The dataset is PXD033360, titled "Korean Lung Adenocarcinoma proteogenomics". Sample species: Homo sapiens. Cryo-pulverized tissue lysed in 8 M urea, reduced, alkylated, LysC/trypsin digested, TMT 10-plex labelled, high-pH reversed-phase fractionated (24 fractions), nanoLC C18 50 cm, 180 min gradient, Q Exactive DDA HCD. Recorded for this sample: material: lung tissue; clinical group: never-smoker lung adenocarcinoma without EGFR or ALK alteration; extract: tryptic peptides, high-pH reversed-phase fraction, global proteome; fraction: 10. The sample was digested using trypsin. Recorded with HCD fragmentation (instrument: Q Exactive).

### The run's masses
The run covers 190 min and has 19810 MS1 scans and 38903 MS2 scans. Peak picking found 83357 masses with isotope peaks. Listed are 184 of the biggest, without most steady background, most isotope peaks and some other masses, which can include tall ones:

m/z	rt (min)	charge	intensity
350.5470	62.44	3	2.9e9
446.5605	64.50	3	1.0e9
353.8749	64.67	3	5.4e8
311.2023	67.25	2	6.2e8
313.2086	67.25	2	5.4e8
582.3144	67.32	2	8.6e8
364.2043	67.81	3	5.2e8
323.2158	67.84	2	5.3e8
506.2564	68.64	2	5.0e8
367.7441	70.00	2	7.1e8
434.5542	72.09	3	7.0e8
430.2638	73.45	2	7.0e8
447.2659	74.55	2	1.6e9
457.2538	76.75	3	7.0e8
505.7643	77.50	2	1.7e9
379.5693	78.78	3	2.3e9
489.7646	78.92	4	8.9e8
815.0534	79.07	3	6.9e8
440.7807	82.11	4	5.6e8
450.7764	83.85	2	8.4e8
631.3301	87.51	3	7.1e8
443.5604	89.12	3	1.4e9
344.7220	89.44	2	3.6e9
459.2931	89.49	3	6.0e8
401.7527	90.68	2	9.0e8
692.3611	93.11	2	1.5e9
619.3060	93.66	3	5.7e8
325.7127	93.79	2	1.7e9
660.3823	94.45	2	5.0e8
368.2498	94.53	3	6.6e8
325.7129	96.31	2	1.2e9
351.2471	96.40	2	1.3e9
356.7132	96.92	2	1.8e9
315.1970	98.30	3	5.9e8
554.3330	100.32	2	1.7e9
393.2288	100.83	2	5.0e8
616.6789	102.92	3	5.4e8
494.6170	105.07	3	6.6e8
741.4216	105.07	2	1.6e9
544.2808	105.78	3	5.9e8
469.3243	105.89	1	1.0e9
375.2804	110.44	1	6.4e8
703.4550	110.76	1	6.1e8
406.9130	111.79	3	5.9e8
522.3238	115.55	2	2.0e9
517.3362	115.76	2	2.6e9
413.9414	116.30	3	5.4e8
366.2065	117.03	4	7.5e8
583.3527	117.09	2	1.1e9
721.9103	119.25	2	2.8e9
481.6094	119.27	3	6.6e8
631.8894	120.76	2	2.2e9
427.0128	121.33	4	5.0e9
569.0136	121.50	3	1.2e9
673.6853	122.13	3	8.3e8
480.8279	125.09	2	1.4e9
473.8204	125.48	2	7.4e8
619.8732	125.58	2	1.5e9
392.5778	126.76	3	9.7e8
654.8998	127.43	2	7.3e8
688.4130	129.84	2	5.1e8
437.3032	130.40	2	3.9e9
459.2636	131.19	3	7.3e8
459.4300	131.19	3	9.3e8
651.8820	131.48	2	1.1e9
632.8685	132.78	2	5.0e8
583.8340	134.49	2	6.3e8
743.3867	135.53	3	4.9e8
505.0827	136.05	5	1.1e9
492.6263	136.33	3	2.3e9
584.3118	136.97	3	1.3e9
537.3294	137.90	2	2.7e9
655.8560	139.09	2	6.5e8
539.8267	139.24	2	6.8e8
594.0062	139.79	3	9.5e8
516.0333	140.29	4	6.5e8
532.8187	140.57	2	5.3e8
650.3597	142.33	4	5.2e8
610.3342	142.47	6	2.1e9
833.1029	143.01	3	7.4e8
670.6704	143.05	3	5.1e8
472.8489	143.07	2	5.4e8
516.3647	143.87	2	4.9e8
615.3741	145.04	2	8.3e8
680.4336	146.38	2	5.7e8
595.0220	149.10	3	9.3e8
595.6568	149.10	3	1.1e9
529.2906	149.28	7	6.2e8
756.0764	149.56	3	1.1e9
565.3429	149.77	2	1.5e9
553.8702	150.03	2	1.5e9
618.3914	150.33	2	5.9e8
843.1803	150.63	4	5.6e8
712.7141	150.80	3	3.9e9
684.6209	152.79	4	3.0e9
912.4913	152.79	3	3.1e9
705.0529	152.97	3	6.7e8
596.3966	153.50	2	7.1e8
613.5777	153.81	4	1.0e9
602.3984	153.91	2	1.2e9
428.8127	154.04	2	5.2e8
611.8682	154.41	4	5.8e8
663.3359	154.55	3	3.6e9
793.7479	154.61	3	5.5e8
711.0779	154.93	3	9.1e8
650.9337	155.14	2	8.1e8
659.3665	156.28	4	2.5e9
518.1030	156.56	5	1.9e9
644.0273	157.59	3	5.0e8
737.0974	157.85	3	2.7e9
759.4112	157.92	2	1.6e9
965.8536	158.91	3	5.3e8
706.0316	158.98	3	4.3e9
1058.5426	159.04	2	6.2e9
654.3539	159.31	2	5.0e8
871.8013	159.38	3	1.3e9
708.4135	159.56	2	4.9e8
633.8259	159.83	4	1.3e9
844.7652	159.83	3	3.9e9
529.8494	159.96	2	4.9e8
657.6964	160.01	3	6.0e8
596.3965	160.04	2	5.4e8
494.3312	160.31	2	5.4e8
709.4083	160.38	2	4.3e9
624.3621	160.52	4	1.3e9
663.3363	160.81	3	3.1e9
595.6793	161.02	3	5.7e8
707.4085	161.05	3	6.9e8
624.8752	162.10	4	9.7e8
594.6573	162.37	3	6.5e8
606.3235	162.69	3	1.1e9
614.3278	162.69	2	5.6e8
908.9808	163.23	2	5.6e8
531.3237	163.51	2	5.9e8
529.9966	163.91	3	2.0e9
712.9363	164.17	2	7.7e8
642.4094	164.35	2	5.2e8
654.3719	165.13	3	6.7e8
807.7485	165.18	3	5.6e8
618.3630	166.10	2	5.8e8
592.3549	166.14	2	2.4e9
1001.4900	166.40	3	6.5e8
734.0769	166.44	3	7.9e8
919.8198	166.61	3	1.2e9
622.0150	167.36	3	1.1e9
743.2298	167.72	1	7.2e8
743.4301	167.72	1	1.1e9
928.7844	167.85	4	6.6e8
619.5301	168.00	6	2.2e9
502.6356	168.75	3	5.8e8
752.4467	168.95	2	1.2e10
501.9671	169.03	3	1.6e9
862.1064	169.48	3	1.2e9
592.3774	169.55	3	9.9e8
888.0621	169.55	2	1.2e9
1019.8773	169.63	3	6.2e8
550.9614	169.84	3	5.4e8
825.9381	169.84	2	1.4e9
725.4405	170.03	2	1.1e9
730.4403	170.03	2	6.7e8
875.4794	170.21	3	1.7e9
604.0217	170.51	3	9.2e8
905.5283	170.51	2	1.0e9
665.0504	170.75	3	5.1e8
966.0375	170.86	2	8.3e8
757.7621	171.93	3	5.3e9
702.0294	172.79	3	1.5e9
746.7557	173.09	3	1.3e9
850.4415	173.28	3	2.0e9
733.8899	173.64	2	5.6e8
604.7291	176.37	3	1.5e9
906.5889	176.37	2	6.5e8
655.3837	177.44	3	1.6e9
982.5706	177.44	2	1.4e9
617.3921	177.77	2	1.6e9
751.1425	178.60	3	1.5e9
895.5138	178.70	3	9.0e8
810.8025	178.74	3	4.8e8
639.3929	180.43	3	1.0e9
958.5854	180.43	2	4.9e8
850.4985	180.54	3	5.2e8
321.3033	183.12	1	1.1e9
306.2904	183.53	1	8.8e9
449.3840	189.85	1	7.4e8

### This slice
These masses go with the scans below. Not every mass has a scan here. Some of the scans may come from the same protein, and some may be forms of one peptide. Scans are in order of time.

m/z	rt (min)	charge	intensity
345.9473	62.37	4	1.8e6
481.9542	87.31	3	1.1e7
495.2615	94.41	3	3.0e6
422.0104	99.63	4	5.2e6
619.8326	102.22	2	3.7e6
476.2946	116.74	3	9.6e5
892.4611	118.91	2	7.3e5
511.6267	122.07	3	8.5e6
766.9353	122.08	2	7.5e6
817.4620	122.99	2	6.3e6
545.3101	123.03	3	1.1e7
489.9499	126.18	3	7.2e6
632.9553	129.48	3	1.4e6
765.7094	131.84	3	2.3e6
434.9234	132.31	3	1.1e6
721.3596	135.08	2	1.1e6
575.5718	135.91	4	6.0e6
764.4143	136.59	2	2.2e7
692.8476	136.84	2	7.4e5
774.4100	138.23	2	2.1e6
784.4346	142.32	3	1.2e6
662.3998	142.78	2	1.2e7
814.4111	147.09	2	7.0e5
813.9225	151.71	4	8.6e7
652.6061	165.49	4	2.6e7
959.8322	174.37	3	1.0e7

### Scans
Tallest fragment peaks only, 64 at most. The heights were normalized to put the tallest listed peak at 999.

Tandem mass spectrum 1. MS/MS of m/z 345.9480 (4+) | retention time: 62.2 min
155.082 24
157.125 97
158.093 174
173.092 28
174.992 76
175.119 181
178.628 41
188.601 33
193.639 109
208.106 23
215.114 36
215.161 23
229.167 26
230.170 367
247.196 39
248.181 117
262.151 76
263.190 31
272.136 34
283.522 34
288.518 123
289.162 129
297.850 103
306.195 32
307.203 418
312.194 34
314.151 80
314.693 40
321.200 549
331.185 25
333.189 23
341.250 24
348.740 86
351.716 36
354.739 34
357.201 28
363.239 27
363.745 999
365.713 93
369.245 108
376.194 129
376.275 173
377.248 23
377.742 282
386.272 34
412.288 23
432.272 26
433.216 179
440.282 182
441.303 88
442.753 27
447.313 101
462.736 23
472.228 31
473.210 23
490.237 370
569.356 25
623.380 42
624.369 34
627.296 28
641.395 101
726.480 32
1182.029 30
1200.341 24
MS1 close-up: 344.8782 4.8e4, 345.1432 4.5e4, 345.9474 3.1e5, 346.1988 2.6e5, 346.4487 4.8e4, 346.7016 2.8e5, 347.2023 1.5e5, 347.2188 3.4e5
Peptide: [TMT6plex]-RAPSIHGGSGGR (confidence 99%)
From: Keratin, type I cytoskeletal 19 (KRT19, P08727) (or a close relative)
Explained peaks: y1 (175.12) | y3 (289.16) | y4 (376.19) | y4 2+ (188.60) | y5 (433.22) | y6 (490.24) | y7 (627.30) | y7 2+ (314.15) | y10 2+ (462.74) | b1 (386.27) | b1 2+ (193.64) | b4 (641.40) | b4 2+ (321.20) | b5 2+ (377.74) | b6 3+ (297.85) | y1-NH3 (158.09) | y2-NH3 (215.11) | y3-NH3 (272.14) | y5-H2O 2+ (208.11) | y6-H2O (472.23) | y6-NH3 (473.21) | b2-NH3 (440.28) | b4-H2O (623.38) | b4-NH3 (624.37) | b4-H2O 2+ (312.19) | cleaved tag (230.17)

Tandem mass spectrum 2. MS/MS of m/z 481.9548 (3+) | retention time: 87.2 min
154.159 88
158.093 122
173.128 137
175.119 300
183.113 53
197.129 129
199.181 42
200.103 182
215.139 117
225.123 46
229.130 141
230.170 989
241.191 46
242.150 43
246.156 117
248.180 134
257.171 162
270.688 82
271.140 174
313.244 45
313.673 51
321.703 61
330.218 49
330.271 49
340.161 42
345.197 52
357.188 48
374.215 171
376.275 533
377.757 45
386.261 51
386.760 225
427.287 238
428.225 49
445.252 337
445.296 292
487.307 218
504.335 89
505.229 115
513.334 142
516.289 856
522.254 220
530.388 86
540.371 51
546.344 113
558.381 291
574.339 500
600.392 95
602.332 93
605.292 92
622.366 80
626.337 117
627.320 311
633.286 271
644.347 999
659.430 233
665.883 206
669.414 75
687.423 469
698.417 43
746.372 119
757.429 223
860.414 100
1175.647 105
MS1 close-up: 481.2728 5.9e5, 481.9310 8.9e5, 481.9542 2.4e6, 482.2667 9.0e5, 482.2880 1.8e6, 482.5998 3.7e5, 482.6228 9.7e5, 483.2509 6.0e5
Peptide: LSK[TMT6plex]ELQAAQAR (confidence 99%)
From: Apolipoprotein E (APOE, P02649)
Explained peaks: y1 (175.12) | y2 (246.16) | y3 (374.22) | y4 (445.25) | y5 (516.29) | y6 (644.35) | y7 (757.43) | y9 2+ (622.37) | y10 2+ (665.88) | b3 (558.38) | b4 (687.42) | y1-NH3 (158.09) | y2-NH3 (229.13) | y3-NH3 (357.19) | y4-NH3 (428.23) | y6-NH3 (627.32) | b2-H2O (183.11) | b3-H2O (540.37) | b3-H2O 2+ (270.69) | b4-H2O (669.41) | a2 (173.13) | a3 (530.39) | a4 (659.43) | internal QA (200.10) | internal LQ (242.15) | internal QAA (271.14) | internal SK[TMT6plex]-H2O (427.29) | internal SK[TMT6plex] (445.30) | internal K[TMT6plex]E (487.31) | internal SK[TMT6plex]E (574.34) | internal K[TMT6plex]EL (600.39) | cleaved tag (230.17)

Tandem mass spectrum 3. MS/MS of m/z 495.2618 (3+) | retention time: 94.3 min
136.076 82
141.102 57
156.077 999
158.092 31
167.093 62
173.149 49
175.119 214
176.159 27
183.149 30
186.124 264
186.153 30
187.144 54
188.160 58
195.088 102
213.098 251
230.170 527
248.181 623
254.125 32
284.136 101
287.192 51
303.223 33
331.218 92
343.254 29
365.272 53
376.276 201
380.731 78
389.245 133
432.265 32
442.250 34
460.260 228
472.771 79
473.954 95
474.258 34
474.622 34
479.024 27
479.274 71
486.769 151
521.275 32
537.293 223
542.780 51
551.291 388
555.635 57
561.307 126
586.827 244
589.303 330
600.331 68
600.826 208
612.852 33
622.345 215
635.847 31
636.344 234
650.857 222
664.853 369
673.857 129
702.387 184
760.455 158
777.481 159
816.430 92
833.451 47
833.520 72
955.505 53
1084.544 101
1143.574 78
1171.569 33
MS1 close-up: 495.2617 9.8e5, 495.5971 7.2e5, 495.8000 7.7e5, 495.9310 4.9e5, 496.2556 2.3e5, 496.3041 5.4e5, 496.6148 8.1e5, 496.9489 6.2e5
Peptide: [TMT6plex]-TEELNREVAGH (confidence 99%)
From: Keratin, type I cytoskeletal 19 (KRT19, P08727) (or a close relative)
Explained peaks: y1 (156.08) | y2 (213.10) | y3 (284.14) | b1 (331.22) | b2 (460.26) | b3 (589.30) | b4 (702.39) | b5 (816.43) | b6 2+ (486.77) | b7 2+ (551.29) | b8 2+ (600.83) | b9 2+ (636.34) | b10 2+ (664.85) | y2-H2O (195.09) | b2-H2O (442.25) | b6-NH3 (955.51) | b7-NH3 (1084.54) | b7-NH3 2+ (542.78) | a1 (303.22) | a2 (432.27) | a3 (561.31) | cleaved tag (230.17)

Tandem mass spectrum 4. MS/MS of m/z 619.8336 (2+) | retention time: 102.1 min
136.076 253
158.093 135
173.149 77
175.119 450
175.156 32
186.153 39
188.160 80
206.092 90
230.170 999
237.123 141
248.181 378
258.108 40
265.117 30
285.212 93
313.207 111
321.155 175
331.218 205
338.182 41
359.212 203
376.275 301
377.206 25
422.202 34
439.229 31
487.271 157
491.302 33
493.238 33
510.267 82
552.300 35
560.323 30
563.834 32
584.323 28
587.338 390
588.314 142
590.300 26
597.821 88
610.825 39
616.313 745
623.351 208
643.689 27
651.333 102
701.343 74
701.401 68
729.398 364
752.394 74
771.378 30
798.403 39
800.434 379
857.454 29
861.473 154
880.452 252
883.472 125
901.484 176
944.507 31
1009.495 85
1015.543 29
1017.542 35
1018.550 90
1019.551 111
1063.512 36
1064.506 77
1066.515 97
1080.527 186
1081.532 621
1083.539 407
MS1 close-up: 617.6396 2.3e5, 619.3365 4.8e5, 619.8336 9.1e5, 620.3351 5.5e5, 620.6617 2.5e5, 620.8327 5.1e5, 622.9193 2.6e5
Peptide: [TMT6plex]-EQEIATYR (confidence 99%)
From: Keratin, type I cytoskeletal 19 (KRT19, P08727) (or a close relative)
Explained peaks: y1 (175.12) | y2 (338.18) | y3 (439.23) | y4 (510.27) | y5 (623.35) | y6 (752.39) | y7 (880.45) | b1 (359.21) | b2 (487.27) | b3 (616.31) | b4 (729.40) | b5 (800.43) | b6 (901.48) | y1-NH3 (158.09) | y2-NH3 (321.16) | y3-NH3 (422.20) | y4-NH3 (493.24) | b6-H2O (883.47) | a1 (331.22) | a3 (588.31) | a4 (701.40) | precursor-H2O 2+ (610.83) | internal TY-CO (237.12) | internal QE (258.11) | internal TY (265.12) | Imm-Y (136.08) | cleaved tag (230.17)

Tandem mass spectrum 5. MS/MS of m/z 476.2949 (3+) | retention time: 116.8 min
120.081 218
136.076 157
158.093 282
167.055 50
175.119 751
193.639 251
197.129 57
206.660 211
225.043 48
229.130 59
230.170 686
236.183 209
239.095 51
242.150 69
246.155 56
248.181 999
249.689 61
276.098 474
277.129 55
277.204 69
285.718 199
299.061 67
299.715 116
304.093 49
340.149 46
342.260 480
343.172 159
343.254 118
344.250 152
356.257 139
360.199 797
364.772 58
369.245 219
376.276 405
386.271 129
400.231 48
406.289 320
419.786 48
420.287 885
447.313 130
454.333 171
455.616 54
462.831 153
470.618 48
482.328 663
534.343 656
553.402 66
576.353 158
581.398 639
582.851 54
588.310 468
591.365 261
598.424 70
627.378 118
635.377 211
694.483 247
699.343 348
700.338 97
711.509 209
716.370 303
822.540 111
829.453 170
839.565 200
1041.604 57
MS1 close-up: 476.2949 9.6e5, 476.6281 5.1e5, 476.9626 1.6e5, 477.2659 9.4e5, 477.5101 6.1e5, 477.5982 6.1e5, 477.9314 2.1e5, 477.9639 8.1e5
Peptide: [TMT6plex]-RIVLQIDNAR (confidence 99%)
From: Keratin, type I cytoskeletal 19 (KRT19, P08727) (or a close relative)
Explained peaks: y1 (175.12) | y2 (246.16) | y3 (360.20) | y5 (588.31) | y6 (716.37) | y7 (829.45) | y9 (1041.60) | b1 (386.27) | b1 2+ (193.64) | b3 (598.42) | b3 2+ (299.72) | b4 (711.51) | b4 2+ (356.26) | b5 (839.57) | b5 2+ (420.29) | b7 2+ (534.34) | b8 2+ (591.37) | y1-NH3 (158.09) | y2-NH3 (229.13) | y3-NH3 (343.17) | y6-NH3 (699.34) | b2-NH3 (482.33) | b3-NH3 (581.40) | b4-NH3 (694.48) | b5-NH3 (822.54) | b8-NH3 2+ (582.85) | precursor-NH3 3+ (470.62) | internal LQ (242.15) | cleaved tag (230.17)

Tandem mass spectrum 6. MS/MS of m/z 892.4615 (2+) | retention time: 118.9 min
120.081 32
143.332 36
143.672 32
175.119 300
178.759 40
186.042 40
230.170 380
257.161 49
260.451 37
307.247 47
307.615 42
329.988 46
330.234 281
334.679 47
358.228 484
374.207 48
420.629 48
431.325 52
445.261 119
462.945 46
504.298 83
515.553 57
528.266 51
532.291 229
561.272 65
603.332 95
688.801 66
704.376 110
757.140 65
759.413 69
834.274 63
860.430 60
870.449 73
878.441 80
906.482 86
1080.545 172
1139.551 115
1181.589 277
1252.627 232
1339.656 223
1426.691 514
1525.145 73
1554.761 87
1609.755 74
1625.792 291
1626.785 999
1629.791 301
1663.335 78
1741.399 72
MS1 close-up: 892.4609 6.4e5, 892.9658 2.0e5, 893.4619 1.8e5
Peptide: [TMT6plex]-QSSATSSFGGLGGGSVR (confidence 99%)
From: Keratin, type I cytoskeletal 19 (KRT19, P08727) (or a close relative)
Explained peaks: y1 (175.12) | y9 (759.41) | y10 (906.48) | y12 (1080.55) | y13 (1181.59) | y15 (1339.66) | y16 (1426.69) | b1 (358.23) | b2 (445.26) | b3 (532.29) | b4 (603.33) | b5 (704.38) | b7 (878.44) | b10 (1139.55) | b11 (1252.63) | y2-NH3 (257.16) | b7-H2O (860.43) | a1 (330.23) | a3 (504.30) | Imm-F (120.08) | cleaved tag (230.17)

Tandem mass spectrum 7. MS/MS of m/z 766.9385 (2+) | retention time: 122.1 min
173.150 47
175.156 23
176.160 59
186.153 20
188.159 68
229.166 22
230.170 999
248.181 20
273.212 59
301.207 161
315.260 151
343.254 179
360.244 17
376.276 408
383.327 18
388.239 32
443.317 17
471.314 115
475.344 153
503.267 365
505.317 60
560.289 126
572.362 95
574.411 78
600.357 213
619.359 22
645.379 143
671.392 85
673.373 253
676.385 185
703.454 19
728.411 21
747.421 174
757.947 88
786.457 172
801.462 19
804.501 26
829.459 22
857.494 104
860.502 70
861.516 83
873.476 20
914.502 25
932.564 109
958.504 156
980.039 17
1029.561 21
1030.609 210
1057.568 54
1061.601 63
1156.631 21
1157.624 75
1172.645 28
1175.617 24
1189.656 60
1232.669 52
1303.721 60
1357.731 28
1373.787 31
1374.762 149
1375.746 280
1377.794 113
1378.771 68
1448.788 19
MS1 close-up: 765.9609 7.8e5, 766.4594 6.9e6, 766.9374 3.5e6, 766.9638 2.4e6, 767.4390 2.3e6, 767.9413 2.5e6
Peptide: [TMT6plex]-ASDGLLAGNEK[TMT6plex] (confidence 99%)
From: Keratin, type I cytoskeletal 19 (KRT19, P08727) (or a close relative)
Explained peaks: y1 (376.28) | y2 (505.32) | y3 (619.36) | y4 (676.39) | y5 (747.42) | y6 (860.50) | y8 (1030.61) | y10 (1232.67) | b1 (301.21) | b2 (388.24) | b3 (503.27) | b4 (560.29) | b5 (673.37) | b6 (786.46) | b7 (857.49) | a1 (273.21) | a2 (360.24) | a5 (645.38) | cleaved tag (230.17)

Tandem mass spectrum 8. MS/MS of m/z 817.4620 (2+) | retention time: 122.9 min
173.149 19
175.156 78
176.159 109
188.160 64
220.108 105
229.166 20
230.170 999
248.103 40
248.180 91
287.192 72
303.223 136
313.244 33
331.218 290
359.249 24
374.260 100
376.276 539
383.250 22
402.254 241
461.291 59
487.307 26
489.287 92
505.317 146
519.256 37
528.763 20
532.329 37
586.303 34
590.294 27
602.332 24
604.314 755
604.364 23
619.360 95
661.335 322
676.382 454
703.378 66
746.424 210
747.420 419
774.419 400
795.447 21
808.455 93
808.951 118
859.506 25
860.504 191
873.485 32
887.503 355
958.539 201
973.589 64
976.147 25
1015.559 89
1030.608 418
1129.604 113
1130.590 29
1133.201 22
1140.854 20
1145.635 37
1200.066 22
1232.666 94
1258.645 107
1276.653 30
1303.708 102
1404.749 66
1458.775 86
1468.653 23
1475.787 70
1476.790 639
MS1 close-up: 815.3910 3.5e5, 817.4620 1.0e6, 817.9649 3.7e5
Relative to scan 7, this peptide measures about 101.05 Da heavier. The peaks in common include scan 7's y1, y2, y3, y4, y5, y6, y8 and y10. Moved by the same mass: that scan's b1 to 402.25 (b2 here), b2 to 489.29 (b3 here), b3 to 604.31 (b4 here), b4 to 661.34 (b5 here), b5 to 774.42 (b6 here).
Peptide: [TMT6plex]-TASDGLLAGNEK[TMT6plex] (confidence 99%)
From: Keratin, type I cytoskeletal 19 (KRT19, P08727) (or a close relative)
Explained peaks: y1 (376.28) | y2 (505.32) | y3 (619.36) | y4 (676.38) | y5 (747.42) | y6 (860.50) | y7 (973.59) | y8 (1030.61) | y9 (1145.64) | y10 (1232.67) | y11 (1303.71) | b1 (331.22) | b2 (402.25) | b3 (489.29) | b4 (604.31) | b5 (661.34) | b6 (774.42) | b7 (887.50) | b8 (958.54) | b9 (1015.56) | b10 (1129.60) | b11 (1258.65) | y1-NH3 (359.25) | y2-H2O (487.31) | y3-NH3 (602.33) | b4-H2O (586.30) | a1 (303.22) | a2 (374.26) | a3 (461.29) | a6 (746.42) | a7 (859.51) | precursor-H2O 2+ (808.46) | precursor-NH3 2+ (808.95) | cleaved tag (230.17)

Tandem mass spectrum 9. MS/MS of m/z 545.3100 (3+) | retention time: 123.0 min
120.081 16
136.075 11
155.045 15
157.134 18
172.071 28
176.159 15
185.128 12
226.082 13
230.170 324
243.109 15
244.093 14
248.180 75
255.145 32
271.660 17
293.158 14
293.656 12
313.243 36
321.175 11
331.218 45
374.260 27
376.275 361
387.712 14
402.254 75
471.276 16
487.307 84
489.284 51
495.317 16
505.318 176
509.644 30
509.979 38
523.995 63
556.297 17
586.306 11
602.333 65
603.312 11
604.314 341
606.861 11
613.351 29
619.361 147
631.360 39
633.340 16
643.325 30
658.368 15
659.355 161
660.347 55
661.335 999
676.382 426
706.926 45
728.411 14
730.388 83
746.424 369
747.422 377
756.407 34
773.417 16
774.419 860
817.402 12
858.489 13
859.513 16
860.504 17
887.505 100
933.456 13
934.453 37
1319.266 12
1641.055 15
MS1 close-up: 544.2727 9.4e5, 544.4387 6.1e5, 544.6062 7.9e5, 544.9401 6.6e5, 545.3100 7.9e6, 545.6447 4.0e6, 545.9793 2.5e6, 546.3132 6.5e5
Same neutral mass as scan 8, at another charge and at about the same time. The peaks in common include that scan's b6, b7, y1, y2, y3, y4, y5 and y6.
Peptide: [TMT6plex]-TASDGLLAGNEK[TMT6plex] (confidence 99%)
From: Keratin, type I cytoskeletal 19 (KRT19, P08727) (or a close relative)
Explained peaks: y1 (376.28) | y2 (505.32) | y3 (619.36) | y4 (676.38) | y5 (747.42) | y6 (860.50) | b1 (331.22) | b2 (402.25) | b3 (489.28) | b4 (604.31) | b5 (661.34) | b6 (774.42) | b7 (887.51) | y2-H2O (487.31) | y3-NH3 (602.33) | y4-H2O (658.37) | y4-NH3 (659.36) | y5-NH3 (730.39) | b3-H2O (471.28) | b4-H2O (586.31) | b5-H2O (643.33) | b6-H2O (756.41) | a2 (374.26) | a5 (633.34) | a6 (746.42) | a7 (859.51) | internal LA-CO (157.13) | internal GN (172.07) | internal LA (185.13) | internal NE-H2O (226.08) | internal AGN (243.11) | internal NE (244.09) | cleaved tag (230.17)

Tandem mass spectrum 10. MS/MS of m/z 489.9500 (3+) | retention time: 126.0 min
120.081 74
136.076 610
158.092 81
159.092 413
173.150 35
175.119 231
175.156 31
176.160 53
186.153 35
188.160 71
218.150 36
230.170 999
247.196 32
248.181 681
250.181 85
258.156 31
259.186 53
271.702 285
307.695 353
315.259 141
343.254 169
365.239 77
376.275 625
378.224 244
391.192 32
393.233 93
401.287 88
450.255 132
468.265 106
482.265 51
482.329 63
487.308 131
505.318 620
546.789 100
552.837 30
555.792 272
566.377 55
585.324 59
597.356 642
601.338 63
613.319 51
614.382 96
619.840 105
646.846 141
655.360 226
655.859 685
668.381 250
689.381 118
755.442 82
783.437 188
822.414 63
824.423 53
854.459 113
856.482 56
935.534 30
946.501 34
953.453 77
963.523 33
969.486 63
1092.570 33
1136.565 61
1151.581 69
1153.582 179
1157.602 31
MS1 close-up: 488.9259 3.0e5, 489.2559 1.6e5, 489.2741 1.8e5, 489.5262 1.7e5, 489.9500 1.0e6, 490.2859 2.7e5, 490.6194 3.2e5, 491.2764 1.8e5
Peptide: [TMT6plex]-IRDWYQ[Deamidated]K[TMT6plex] (confidence 99%)
From: Keratin, type I cytoskeletal 19 (KRT19, P08727) (or a close relative)
Explained peaks: y1 (376.28) | y2 (505.32) | y3 (668.38) | y4 (854.46) | y5 (969.49) | b1 (343.25) | b2 2+ (250.18) | b3 (614.38) | b3 2+ (307.70) | b5 (963.52) | b5 2+ (482.27) | b6 (1092.57) | b6 2+ (546.79) | y2-H2O (487.31) | b2-NH3 (482.33) | b3-NH3 (597.36) | b4-NH3 (783.44) | b5-NH3 (946.50) | a1 (315.26) | a5 (935.53) | Imm-Y (136.08) | Imm-W (159.09) | cleaved tag (230.17)

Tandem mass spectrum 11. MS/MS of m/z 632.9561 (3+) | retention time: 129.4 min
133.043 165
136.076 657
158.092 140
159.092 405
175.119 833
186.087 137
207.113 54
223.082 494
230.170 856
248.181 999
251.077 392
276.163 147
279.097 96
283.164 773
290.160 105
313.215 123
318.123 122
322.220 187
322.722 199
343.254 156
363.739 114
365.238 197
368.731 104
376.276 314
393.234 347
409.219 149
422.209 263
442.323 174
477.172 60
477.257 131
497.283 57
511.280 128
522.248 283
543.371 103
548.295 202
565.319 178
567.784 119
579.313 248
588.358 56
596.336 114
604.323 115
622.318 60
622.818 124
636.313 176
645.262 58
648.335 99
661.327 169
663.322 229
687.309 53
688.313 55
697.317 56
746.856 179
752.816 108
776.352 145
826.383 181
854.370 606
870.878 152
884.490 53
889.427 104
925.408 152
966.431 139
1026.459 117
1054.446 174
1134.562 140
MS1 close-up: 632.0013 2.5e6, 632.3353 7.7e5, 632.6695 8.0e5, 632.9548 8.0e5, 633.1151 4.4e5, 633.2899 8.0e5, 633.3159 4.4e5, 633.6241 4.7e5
Peptide: [TMT6plex]-YWC[Carbamidomethyl]DAEYDAYRR (confidence 99%)
From: Protein transport protein Sec16A (SEC16A, O15027)
Explained peaks: y1 (175.12) | y4 (565.32) | y4 2+ (283.16) | y6 2+ (422.21) | y8 2+ (522.25) | y11 2+ (752.82) | b1 (393.23) | b2 (579.31) | b4 (854.37) | b5 (925.41) | b6 (1054.45) | y1-NH3 (158.09) | y3-NH3 (477.26) | y4-NH3 (548.30) | y5-NH3 (663.32) | y6-NH3 (826.38) | y8-NH3 (1026.46) | a1 (365.24) | internal YD (279.10) | Imm-C(cam) (133.04) | Imm-Y (136.08) | Imm-W (159.09) | cleaved tag (230.17)

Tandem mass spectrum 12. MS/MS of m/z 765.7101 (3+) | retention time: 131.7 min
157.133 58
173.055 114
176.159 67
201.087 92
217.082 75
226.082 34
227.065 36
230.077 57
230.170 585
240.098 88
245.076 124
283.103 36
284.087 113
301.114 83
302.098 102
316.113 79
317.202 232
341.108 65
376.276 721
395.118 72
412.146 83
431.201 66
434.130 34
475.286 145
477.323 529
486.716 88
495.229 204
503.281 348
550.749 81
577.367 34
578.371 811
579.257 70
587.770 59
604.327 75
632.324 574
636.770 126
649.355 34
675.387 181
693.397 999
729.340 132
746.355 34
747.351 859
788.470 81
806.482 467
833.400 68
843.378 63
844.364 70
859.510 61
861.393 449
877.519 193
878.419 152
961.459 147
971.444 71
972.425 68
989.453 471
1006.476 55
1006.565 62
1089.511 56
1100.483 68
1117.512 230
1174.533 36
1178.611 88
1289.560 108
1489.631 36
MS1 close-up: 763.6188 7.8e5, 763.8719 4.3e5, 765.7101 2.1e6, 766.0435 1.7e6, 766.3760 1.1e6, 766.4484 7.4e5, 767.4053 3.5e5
Peptide: [TMT6plex]-SWEDNQQGDEALDTTK[TMT6plex] (confidence 99%)
From: Testican-2 (SPOCK2, Q92563)
Explained peaks: y1 (376.28) | y2 (477.32) | y3 (578.37) | y4 (693.40) | y5 (806.48) | y6 (877.52) | y7 (1006.57) | y9 (1178.61) | b1 (317.20) | b2 (503.28) | b3 (632.32) | b4 (747.35) | b5 (861.39) | b6 (989.45) | b7 (1117.51) | b8 (1174.53) | b9 (1289.56) | b11 (1489.63) | y4-H2O (675.39) | y5-H2O (788.47) | y6-H2O (859.51) | b4-H2O (729.34) | b5-H2O (843.38) | b5-NH3 (844.36) | b6-H2O (971.44) | b6-NH3 (972.43) | b7-NH3 (1100.48) | a2 (475.29) | a3 (604.33) | a5 (833.40) | a6 (961.46) | a7 (1089.51) | internal GD (173.06) | internal EA (201.09) | internal DT (217.08) | internal ED-H2O (227.07) | internal DN (230.08) | internal ED (245.08) | internal GDE-H2O (284.09) | internal QGD (301.11) | internal GDE (302.10) | internal DEA (316.11) | cleaved tag (230.17)

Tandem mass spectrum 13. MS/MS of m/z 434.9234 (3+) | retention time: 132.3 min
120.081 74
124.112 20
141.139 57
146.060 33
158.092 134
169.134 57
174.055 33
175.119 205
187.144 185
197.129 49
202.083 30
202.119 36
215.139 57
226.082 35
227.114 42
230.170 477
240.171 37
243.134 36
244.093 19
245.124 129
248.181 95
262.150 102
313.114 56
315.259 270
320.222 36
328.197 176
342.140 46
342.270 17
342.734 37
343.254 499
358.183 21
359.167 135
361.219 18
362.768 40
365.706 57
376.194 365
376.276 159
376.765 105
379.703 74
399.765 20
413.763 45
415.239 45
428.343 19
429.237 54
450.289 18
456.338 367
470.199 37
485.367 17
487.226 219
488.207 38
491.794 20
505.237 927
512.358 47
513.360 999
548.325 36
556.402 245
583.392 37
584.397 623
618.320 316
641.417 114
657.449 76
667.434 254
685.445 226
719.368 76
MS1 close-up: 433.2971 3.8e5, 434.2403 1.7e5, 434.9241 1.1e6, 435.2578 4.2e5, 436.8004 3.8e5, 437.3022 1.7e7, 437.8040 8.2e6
Peptide: [TMT6plex]-ILGATIENSR (confidence 99%)
From: Keratin, type I cytoskeletal 19 (KRT19, P08727) (or a close relative)
Explained peaks: y1 (175.12) | y2 (262.15) | y3 (376.19) | y4 (505.24) | y5 (618.32) | y6 (719.37) | b1 (343.25) | b2 (456.34) | b3 (513.36) | b4 (584.40) | b5 (685.45) | y1-NH3 (158.09) | y2-NH3 (245.12) | y3-H2O (358.18) | y3-NH3 (359.17) | y4-H2O (487.23) | y4-NH3 (488.21) | b5-H2O (667.43) | a1 (315.26) | a2 (428.34) | a3 (485.37) | a4 (556.40) | a5 (657.45) | internal TI-CO (187.14) | internal TI-H2O (197.13) | internal NS (202.08) | internal TI (215.14) | internal EN-H2O (226.08) | internal IE (243.13) | internal EN (244.09) | cleaved tag (230.17)

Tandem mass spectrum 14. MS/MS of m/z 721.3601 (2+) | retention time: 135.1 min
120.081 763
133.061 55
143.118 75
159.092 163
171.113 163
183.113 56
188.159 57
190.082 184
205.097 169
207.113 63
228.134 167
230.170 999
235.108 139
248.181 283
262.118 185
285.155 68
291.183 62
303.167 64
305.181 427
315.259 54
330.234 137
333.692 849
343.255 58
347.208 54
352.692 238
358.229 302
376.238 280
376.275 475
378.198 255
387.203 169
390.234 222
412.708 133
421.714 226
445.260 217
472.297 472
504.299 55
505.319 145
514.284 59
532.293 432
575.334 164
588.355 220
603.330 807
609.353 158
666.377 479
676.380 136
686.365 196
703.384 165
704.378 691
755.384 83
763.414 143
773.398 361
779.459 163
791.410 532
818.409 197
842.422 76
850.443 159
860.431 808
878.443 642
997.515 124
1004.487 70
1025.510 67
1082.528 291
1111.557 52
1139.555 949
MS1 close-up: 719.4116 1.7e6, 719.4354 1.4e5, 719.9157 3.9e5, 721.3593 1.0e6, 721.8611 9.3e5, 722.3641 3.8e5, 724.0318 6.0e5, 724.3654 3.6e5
Against scan 6, the neutral mass is about 342.20 Da lighter. Shared peaks include that scan's b1, b2, b3, b4, b5, b7 and b10.
Peptide: [TMT6plex]-QSSATSSFGGLGGG (confidence 99%)
From: Keratin, type I cytoskeletal 19 (KRT19, P08727) (or a close relative)
Explained peaks: y2 (133.06) | y3 (190.08) | y4 (303.17) | b1 (358.23) | b2 (445.26) | b3 (532.29) | b4 (603.33) | b5 (704.38) | b6 (791.41) | b7 (878.44) | b8 (1025.51) | b9 (1082.53) | b10 (1139.56) | y4-H2O (285.16) | b3-H2O (514.28) | b5-H2O (686.37) | b6-H2O (773.40) | b7-H2O (860.43) | a1 (330.23) | a3 (504.30) | a4 (575.33) | a5 (676.38) | a6 (763.41) | a7 (850.44) | a8 (997.52) | a10 (1111.56) | internal GL-CO (143.12) | internal GL (171.11) | internal FG (205.10) | internal SF-CO (207.11) | internal GGL (228.13) | internal SF (235.11) | internal FGG (262.12) | Imm-F (120.08) | cleaved tag (230.17)

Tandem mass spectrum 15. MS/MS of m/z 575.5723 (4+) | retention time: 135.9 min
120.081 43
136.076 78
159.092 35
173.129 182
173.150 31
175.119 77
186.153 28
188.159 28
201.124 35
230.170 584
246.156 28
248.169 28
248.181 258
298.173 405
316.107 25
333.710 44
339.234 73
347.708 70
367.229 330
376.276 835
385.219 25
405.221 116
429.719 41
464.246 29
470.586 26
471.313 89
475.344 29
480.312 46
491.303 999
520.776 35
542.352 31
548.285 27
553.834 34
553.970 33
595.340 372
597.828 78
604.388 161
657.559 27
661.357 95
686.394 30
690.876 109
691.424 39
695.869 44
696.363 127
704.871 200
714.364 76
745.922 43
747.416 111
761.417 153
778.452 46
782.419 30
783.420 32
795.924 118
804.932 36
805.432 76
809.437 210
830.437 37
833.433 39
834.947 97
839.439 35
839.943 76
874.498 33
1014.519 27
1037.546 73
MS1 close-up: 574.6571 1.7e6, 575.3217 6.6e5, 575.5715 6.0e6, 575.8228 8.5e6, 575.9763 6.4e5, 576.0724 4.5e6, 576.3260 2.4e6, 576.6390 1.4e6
Peptide: [TMT6plex]-HLDVDLDRQSLSSIDK[TMT6plex] (confidence 99%)
From: Brefeldin A-inhibited guanine nucleotide-exchange protein 2 (ARFGEF2, Q9Y6D5)
Explained peaks: y1 (376.28) | y2 (491.30) | y2 2+ (246.16) | y3 (604.39) | y4 (691.42) | y5 (778.45) | y11 2+ (745.92) | b1 (367.23) | b2 (480.31) | b3 (595.34) | b3 2+ (298.17) | b4 2+ (347.71) | b5 (809.44) | b5 2+ (405.22) | b7 (1037.55) | b9 2+ (661.36) | b10 2+ (704.87) | b11 2+ (761.42) | b12 2+ (804.93) | b10-H2O 2+ (695.87) | b10-NH3 2+ (696.36) | b12-H2O 2+ (795.92) | b13-H2O 2+ (839.44) | a1 (339.23) | internal SL-CO (173.13) | internal SL (201.12) | internal LDR (385.22) | cleaved tag (230.17)

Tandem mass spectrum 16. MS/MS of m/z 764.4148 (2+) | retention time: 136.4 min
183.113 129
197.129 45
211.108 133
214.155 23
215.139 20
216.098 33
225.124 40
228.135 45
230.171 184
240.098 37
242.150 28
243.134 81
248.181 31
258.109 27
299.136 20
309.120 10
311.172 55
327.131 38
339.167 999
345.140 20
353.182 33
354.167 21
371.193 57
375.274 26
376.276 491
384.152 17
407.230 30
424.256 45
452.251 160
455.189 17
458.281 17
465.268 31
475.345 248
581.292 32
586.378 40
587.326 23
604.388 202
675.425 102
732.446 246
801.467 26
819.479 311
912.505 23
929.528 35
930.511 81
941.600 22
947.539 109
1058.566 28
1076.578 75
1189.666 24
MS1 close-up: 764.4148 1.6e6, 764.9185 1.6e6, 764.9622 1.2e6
Peptide: none found

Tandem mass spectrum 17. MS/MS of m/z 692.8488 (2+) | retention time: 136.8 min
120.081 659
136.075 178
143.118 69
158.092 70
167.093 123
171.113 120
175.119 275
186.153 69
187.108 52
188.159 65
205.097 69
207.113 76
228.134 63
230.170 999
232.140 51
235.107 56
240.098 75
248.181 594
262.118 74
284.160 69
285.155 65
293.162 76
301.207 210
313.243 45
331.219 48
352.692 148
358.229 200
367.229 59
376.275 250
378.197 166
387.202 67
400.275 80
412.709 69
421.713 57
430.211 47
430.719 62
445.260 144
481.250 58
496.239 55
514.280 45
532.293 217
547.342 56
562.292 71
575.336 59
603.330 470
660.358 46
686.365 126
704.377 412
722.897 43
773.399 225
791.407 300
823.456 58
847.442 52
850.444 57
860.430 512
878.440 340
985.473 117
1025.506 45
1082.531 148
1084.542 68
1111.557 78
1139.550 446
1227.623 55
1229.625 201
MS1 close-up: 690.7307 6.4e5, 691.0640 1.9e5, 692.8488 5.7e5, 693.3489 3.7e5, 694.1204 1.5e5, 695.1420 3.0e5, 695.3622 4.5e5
Compared with scan 14, the neutral mass is about 57.02 Da lighter. The peaks in common include that scan's b3, b4, b5, b6, b7, b8, b9 and b10.
Peptide: [TMT6plex]-QSSATSSFGGLGG (confidence 99%)
From: Keratin, type I cytoskeletal 19 (KRT19, P08727) (or a close relative)
Explained peaks: b1 (358.23) | b2 (445.26) | b3 (532.29) | b4 (603.33) | b5 (704.38) | b6 (791.41) | b7 (878.44) | b8 (1025.51) | b9 (1082.53) | b10 (1139.55) | y3-H2O (228.13) | y4-H2O (285.16) | b3-H2O (514.28) | b5-H2O (686.37) | b6-H2O (773.40) | b7-H2O (860.43) | a4 (575.34) | a7 (850.44) | a10 (1111.56) | internal GL-CO (143.12) | internal GL (171.11) | internal FG (205.10) | internal SF-CO (207.11) | internal SF (235.11) | internal FGG (262.12) | Imm-F (120.08) | cleaved tag (230.17)

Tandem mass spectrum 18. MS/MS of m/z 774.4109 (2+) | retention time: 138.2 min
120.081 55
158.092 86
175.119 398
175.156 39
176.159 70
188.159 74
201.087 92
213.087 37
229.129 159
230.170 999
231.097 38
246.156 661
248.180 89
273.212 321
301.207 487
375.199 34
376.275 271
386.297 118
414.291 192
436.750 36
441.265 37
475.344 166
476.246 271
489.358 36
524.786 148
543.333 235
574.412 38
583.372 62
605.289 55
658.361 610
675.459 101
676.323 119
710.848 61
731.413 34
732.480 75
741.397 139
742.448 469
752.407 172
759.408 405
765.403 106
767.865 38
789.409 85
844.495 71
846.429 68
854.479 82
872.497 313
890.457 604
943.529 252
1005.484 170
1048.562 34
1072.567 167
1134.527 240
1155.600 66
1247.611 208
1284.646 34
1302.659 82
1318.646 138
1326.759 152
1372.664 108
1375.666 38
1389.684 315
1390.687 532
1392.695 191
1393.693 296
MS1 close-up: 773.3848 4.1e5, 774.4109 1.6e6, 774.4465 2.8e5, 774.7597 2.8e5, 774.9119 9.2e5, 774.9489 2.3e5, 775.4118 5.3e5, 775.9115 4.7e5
Peptide: [TMT6plex]-ALEDTLAETEAR (confidence 99%)
From: Keratin, type I cytoskeletal 19 (KRT19, P08727) (or a close relative)
Explained peaks: y1 (175.12) | y2 (246.16) | y3 (375.20) | y4 (476.25) | y5 (605.29) | y6 (676.32) | y7 (789.41) | y8 (890.46) | y9 (1005.48) | y10 (1134.53) | y11 (1247.61) | b1 (301.21) | b2 (414.29) | b3 (543.33) | b4 (658.36) | b5 (759.41) | b6 (872.50) | b7 (943.53) | b8 (1072.57) | b10 (1302.66) | y1-NH3 (158.09) | y2-NH3 (229.13) | b5-H2O (741.40) | b6-H2O (854.48) | b9-H2O (1155.60) | b10-H2O (1284.65) | a1 (273.21) | a2 (386.30) | a5 (731.41) | a6 (844.50) | precursor-H2O 2+ (765.40) | internal AE (201.09) | internal ET-H2O (213.09) | internal ET (231.10) | cleaved tag (230.17)

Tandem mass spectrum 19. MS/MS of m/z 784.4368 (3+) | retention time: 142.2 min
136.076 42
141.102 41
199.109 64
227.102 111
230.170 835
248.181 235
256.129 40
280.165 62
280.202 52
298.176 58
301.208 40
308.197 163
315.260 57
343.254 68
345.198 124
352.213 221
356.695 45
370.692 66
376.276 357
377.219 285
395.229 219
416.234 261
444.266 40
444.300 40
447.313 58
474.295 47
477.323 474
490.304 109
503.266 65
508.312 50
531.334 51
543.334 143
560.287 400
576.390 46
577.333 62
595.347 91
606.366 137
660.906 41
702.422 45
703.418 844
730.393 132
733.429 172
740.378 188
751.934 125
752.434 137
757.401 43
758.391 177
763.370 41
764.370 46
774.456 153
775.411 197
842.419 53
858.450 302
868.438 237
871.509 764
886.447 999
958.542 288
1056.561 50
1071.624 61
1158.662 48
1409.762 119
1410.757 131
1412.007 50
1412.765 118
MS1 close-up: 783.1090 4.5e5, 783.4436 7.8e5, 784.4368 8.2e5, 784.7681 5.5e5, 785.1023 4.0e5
Peptide: [TMT6plex]-ADSGPTQPPLSLSPAPETK[TMT6plex] (confidence 99%)
From: Protein transport protein Sec16A (SEC16A, O15027)
Explained peaks: y1 (376.28) | y2 (477.32) | y3 (606.37) | y4 (703.42) | y4 2+ (352.21) | y5 (774.46) | y6 (871.51) | y7 (958.54) | y8 (1071.62) | y9 (1158.66) | y12 2+ (733.43) | b1 (301.21) | b2 (416.23) | b3 (503.27) | b4 (560.29) | b6 (758.39) | b7 (886.45) | b6-H2O (740.38) | b7-H2O (868.44) | a6 (730.39) | a7 (858.45) | internal PT (199.11) | internal PE (227.10) | internal GPT (256.13) | internal PLS-H2O (280.17) | internal PLS (298.18) | internal PPL (308.20) | internal PPLS (395.23) | internal PPLSL (508.31) | internal PPLSLS (595.35) | cleaved tag (230.17)

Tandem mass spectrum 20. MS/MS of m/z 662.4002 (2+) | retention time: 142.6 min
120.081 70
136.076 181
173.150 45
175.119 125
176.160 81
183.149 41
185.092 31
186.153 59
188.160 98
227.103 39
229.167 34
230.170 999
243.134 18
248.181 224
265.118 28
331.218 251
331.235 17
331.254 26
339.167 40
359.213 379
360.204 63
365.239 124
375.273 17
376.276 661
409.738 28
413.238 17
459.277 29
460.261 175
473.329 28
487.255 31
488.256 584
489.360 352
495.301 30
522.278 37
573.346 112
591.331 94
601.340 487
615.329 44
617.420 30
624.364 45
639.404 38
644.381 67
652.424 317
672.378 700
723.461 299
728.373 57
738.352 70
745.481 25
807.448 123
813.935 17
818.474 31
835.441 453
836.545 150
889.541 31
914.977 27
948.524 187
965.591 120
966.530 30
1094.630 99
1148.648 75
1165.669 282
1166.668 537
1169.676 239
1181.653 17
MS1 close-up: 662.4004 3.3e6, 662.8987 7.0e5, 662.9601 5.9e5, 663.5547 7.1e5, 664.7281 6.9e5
Peptide: [TMT6plex]-EELAYLK[TMT6plex] (confidence 99%)
From: Keratin, type I cytoskeletal 19 (KRT19, P08727) (or a close relative)
Explained peaks: y1 (376.28) | y2 (489.36) | y3 (652.42) | y4 (723.46) | y5 (836.55) | y6 (965.59) | b1 (359.21) | b2 (488.26) | b3 (601.34) | b4 (672.38) | b5 (835.44) | b6 (948.52) | a1 (331.22) | a2 (460.26) | a3 (573.35) | a4 (644.38) | a5 (807.45) | internal EL (243.13) | Imm-Y (136.08) | cleaved tag (230.17)

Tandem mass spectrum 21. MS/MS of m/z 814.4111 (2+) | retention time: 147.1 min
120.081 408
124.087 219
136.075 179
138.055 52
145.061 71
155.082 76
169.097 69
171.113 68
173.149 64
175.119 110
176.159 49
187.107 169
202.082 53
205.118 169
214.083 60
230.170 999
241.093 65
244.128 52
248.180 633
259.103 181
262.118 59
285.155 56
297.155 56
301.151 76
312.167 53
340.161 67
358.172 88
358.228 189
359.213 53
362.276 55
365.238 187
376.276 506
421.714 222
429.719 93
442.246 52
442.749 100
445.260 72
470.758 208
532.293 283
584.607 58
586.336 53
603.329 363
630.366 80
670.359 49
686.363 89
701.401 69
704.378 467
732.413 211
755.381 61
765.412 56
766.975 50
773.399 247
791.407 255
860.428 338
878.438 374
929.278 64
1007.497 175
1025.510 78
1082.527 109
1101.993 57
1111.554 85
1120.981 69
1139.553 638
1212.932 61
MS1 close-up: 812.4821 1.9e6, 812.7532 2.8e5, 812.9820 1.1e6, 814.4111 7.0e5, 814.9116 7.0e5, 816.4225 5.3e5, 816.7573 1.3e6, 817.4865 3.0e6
Compared with scan 6, this peptide measures about 156.10 Da lighter. The peaks in common include that scan's b1, b2, b3, b4, b5, b7 and b10.
Peptide: [TMT6plex]-QSSATSSFGGLGGGSV (confidence 99%)
From: Keratin, type I cytoskeletal 19 (KRT19, P08727) (or a close relative)
Explained peaks: y2 (205.12) | b1 (358.23) | b2 (445.26) | b3 (532.29) | b4 (603.33) | b5 (704.38) | b6 (791.41) | b7 (878.44) | b8 (1025.51) | b9 (1082.53) | b10 (1139.55) | y2-H2O (187.11) | y3-H2O (244.13) | y4-H2O (301.15) | y5-H2O (358.17) | b5-H2O (686.36) | b6-H2O (773.40) | b7-H2O (860.43) | b8-H2O (1007.50) | a10 (1111.55) | internal GS (145.06) | internal GL (171.11) | internal GGS (202.08) | internal GGGS (259.10) | internal FGG (262.12) | internal GGLG (285.16) | Imm-F (120.08) | cleaved tag (230.17)

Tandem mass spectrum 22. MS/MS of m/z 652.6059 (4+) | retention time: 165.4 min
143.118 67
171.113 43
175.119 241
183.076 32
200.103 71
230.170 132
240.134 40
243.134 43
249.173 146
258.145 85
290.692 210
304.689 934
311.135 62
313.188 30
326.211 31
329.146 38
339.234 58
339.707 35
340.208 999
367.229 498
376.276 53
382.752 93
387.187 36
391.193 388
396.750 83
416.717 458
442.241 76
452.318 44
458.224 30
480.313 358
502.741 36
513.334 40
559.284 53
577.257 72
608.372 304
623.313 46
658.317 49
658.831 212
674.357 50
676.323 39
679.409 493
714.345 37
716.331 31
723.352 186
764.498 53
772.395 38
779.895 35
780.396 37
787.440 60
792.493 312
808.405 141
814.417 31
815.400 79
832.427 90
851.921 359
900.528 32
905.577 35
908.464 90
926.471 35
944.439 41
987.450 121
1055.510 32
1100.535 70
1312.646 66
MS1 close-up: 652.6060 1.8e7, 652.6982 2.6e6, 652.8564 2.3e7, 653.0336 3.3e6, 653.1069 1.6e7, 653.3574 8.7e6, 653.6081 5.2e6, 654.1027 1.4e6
Peptide: [TMT6plex]-HIQALISGIEAQLGDVRADSER (confidence 99%)
From: Keratin, type I cytoskeletal 19 (KRT19, P08727) (or a close relative)
Explained peaks: y1 (175.12) | y3 (391.19) | y5 (577.26) | y7 (832.43) | y7 2+ (416.72) | y9 2+ (502.74) | y10 2+ (559.28) | y11 2+ (623.31) | y12 2+ (658.83) | y13 2+ (723.35) | y14 2+ (779.90) | y15 2+ (808.41) | y16 2+ (851.92) | y17 2+ (908.46) | b1 (367.23) | b2 (480.31) | b3 (608.37) | b3 2+ (304.69) | b4 (679.41) | b4 2+ (340.21) | b5 (792.49) | b5 2+ (396.75) | b6 (905.58) | y6-NH3 (716.33) | y7-H2O (814.42) | y7-NH3 (815.40) | y9-NH3 (987.45) | y10-NH3 (1100.54) | y13-H2O 2+ (714.35) | a1 (339.23) | a2 (452.32) | a5 (764.50) | internal GI-CO (143.12) | internal GI (171.11) | internal QA (200.10) | internal ISG-H2O (240.13) | internal IE (243.13) | internal ISG (258.15) | internal EAQ-H2O (311.14) | internal IQA (313.19) | internal EAQ (329.15) | internal SGIE (387.19) | internal DVRA (442.24) | cleaved tag (230.17) | y14 2+ 13C (780.40)

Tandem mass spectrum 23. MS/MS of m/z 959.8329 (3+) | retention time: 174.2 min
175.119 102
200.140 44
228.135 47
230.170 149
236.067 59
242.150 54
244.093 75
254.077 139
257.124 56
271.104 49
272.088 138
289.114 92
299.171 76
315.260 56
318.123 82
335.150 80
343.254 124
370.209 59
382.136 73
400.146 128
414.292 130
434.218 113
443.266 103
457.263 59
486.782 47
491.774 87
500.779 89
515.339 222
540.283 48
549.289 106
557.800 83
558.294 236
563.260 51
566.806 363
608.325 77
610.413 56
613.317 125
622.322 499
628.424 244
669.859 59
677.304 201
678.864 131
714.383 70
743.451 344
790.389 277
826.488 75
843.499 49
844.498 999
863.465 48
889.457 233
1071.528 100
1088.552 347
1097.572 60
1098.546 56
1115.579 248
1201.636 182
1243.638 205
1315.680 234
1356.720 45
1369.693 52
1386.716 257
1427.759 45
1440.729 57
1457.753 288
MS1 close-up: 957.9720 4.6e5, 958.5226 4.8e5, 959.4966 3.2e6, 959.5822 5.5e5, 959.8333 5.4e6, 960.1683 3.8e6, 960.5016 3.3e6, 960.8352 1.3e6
Peptide: [TMT6plex]-IATLDM[Oxidation]SSDQIAANLQAVINEVC[Carbamidomethyl]R (confidence 90%)
From: Large ribosomal subunit protein uL1m (MRPL1, Q9BYD6)
Explained peaks: y1 (175.12) | y2 (335.15) | y3 (434.22) | y4 (563.26) | y5 (677.30) | y6 (790.39) | y7 (889.46) | y9 (1088.55) | y10 (1201.64) | y11 (1315.68) | y12 (1386.72) | y13 (1457.75) | b1 (343.25) | b2 (414.29) | b3 (515.34) | b4 (628.42) | b5 (743.45) | y2-NH3 (318.12) | y9-NH3 (1071.53) | y12-NH3 (1369.69) | y13-NH3 (1440.73) | b4-H2O (610.41) | b6-CH4SO (826.49) | b9-CH4SO (1115.58) | b10-CH4SO (1243.64) | b11-CH4SO (1356.72) | b12-CH4SO (1427.76) | a1 (315.26) | internal NL-CO (200.14) | internal NL (228.14) | internal QI (242.15) | internal DQ (244.09) | internal AAN (257.12) | internal ANL (299.17) | internal IAAN (370.21) | cleaved tag (230.17)

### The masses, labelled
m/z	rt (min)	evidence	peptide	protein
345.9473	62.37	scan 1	[TMT6plex]-RAPSIHGGSGGR	KRT19 (or a close relative)
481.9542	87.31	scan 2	LSK[TMT6plex]ELQAAQAR	APOE
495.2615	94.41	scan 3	[TMT6plex]-TEELNREVAGH	KRT19 (or a close relative)
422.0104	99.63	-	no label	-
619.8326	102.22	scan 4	[TMT6plex]-EQEIATYR	KRT19 (or a close relative)
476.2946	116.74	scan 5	[TMT6plex]-RIVLQIDNAR	KRT19 (or a close relative)
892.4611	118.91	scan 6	[TMT6plex]-QSSATSSFGGLGGGSVR	KRT19 (or a close relative)
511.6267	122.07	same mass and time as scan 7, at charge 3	[TMT6plex]-ASDGLLAGNEK[TMT6plex]	KRT19 (or a close relative)
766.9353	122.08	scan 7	[TMT6plex]-ASDGLLAGNEK[TMT6plex]	KRT19 (or a close relative)
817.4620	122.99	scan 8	[TMT6plex]-TASDGLLAGNEK[TMT6plex]	KRT19 (or a close relative)
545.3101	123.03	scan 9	[TMT6plex]-TASDGLLAGNEK[TMT6plex]	KRT19 (or a close relative)
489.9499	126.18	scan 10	[TMT6plex]-IRDWYQ[Deamidated]K[TMT6plex]	KRT19 (or a close relative)
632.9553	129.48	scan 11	[TMT6plex]-YWC[Carbamidomethyl]DAEYDAYRR	SEC16A
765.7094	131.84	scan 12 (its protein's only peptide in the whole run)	[TMT6plex]-SWEDNQQGDEALDTTK[TMT6plex]	SPOCK2 (rests on one peptide)
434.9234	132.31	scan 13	[TMT6plex]-ILGATIENSR	KRT19 (or a close relative)
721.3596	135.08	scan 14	[TMT6plex]-QSSATSSFGGLGGG	KRT19 (or a close relative)
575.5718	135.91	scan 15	[TMT6plex]-HLDVDLDRQSLSSIDK[TMT6plex]	ARFGEF2
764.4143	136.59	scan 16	no label	-
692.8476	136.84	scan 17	[TMT6plex]-QSSATSSFGGLGG	KRT19 (or a close relative)
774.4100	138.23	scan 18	[TMT6plex]-ALEDTLAETEAR	KRT19 (or a close relative)
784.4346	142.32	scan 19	[TMT6plex]-ADSGPTQPPLSLSPAPETK[TMT6plex]	SEC16A
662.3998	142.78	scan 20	[TMT6plex]-EELAYLK[TMT6plex]	KRT19 (or a close relative)
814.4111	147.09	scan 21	[TMT6plex]-QSSATSSFGGLGGGSV	KRT19 (or a close relative)
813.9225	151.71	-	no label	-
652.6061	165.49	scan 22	[TMT6plex]-HIQALISGIEAQLGDVRADSER	KRT19 (or a close relative)
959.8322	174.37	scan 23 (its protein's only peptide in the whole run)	[TMT6plex]-IATLDM[Oxidation]SSDQIAANLQAVINEVC[Carbamidomethyl]R	MRPL1 (rests on one peptide)

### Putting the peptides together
- Scans 1, 3, 4, 5, 6, 7, 8, 9, 10, 13, 14, 17, 18, 20, 21 and 22: 15 peptides of Keratin, type I cytoskeletal 19 (KRT19, P08727). These scans cover residues 8-24, 32-43, 70-81, 112-118, 141-159, 209-215, 275-285, 319-330, 337-358 and 374-381 of its 400 residues. 3 of the peptides could also come from a close relative.
- Scans 11 and 19: 2 peptides of Protein transport protein Sec16A (SEC16A, O15027). These scans cover residues 1291-1302 and 2071-2089 of its 2357 residues.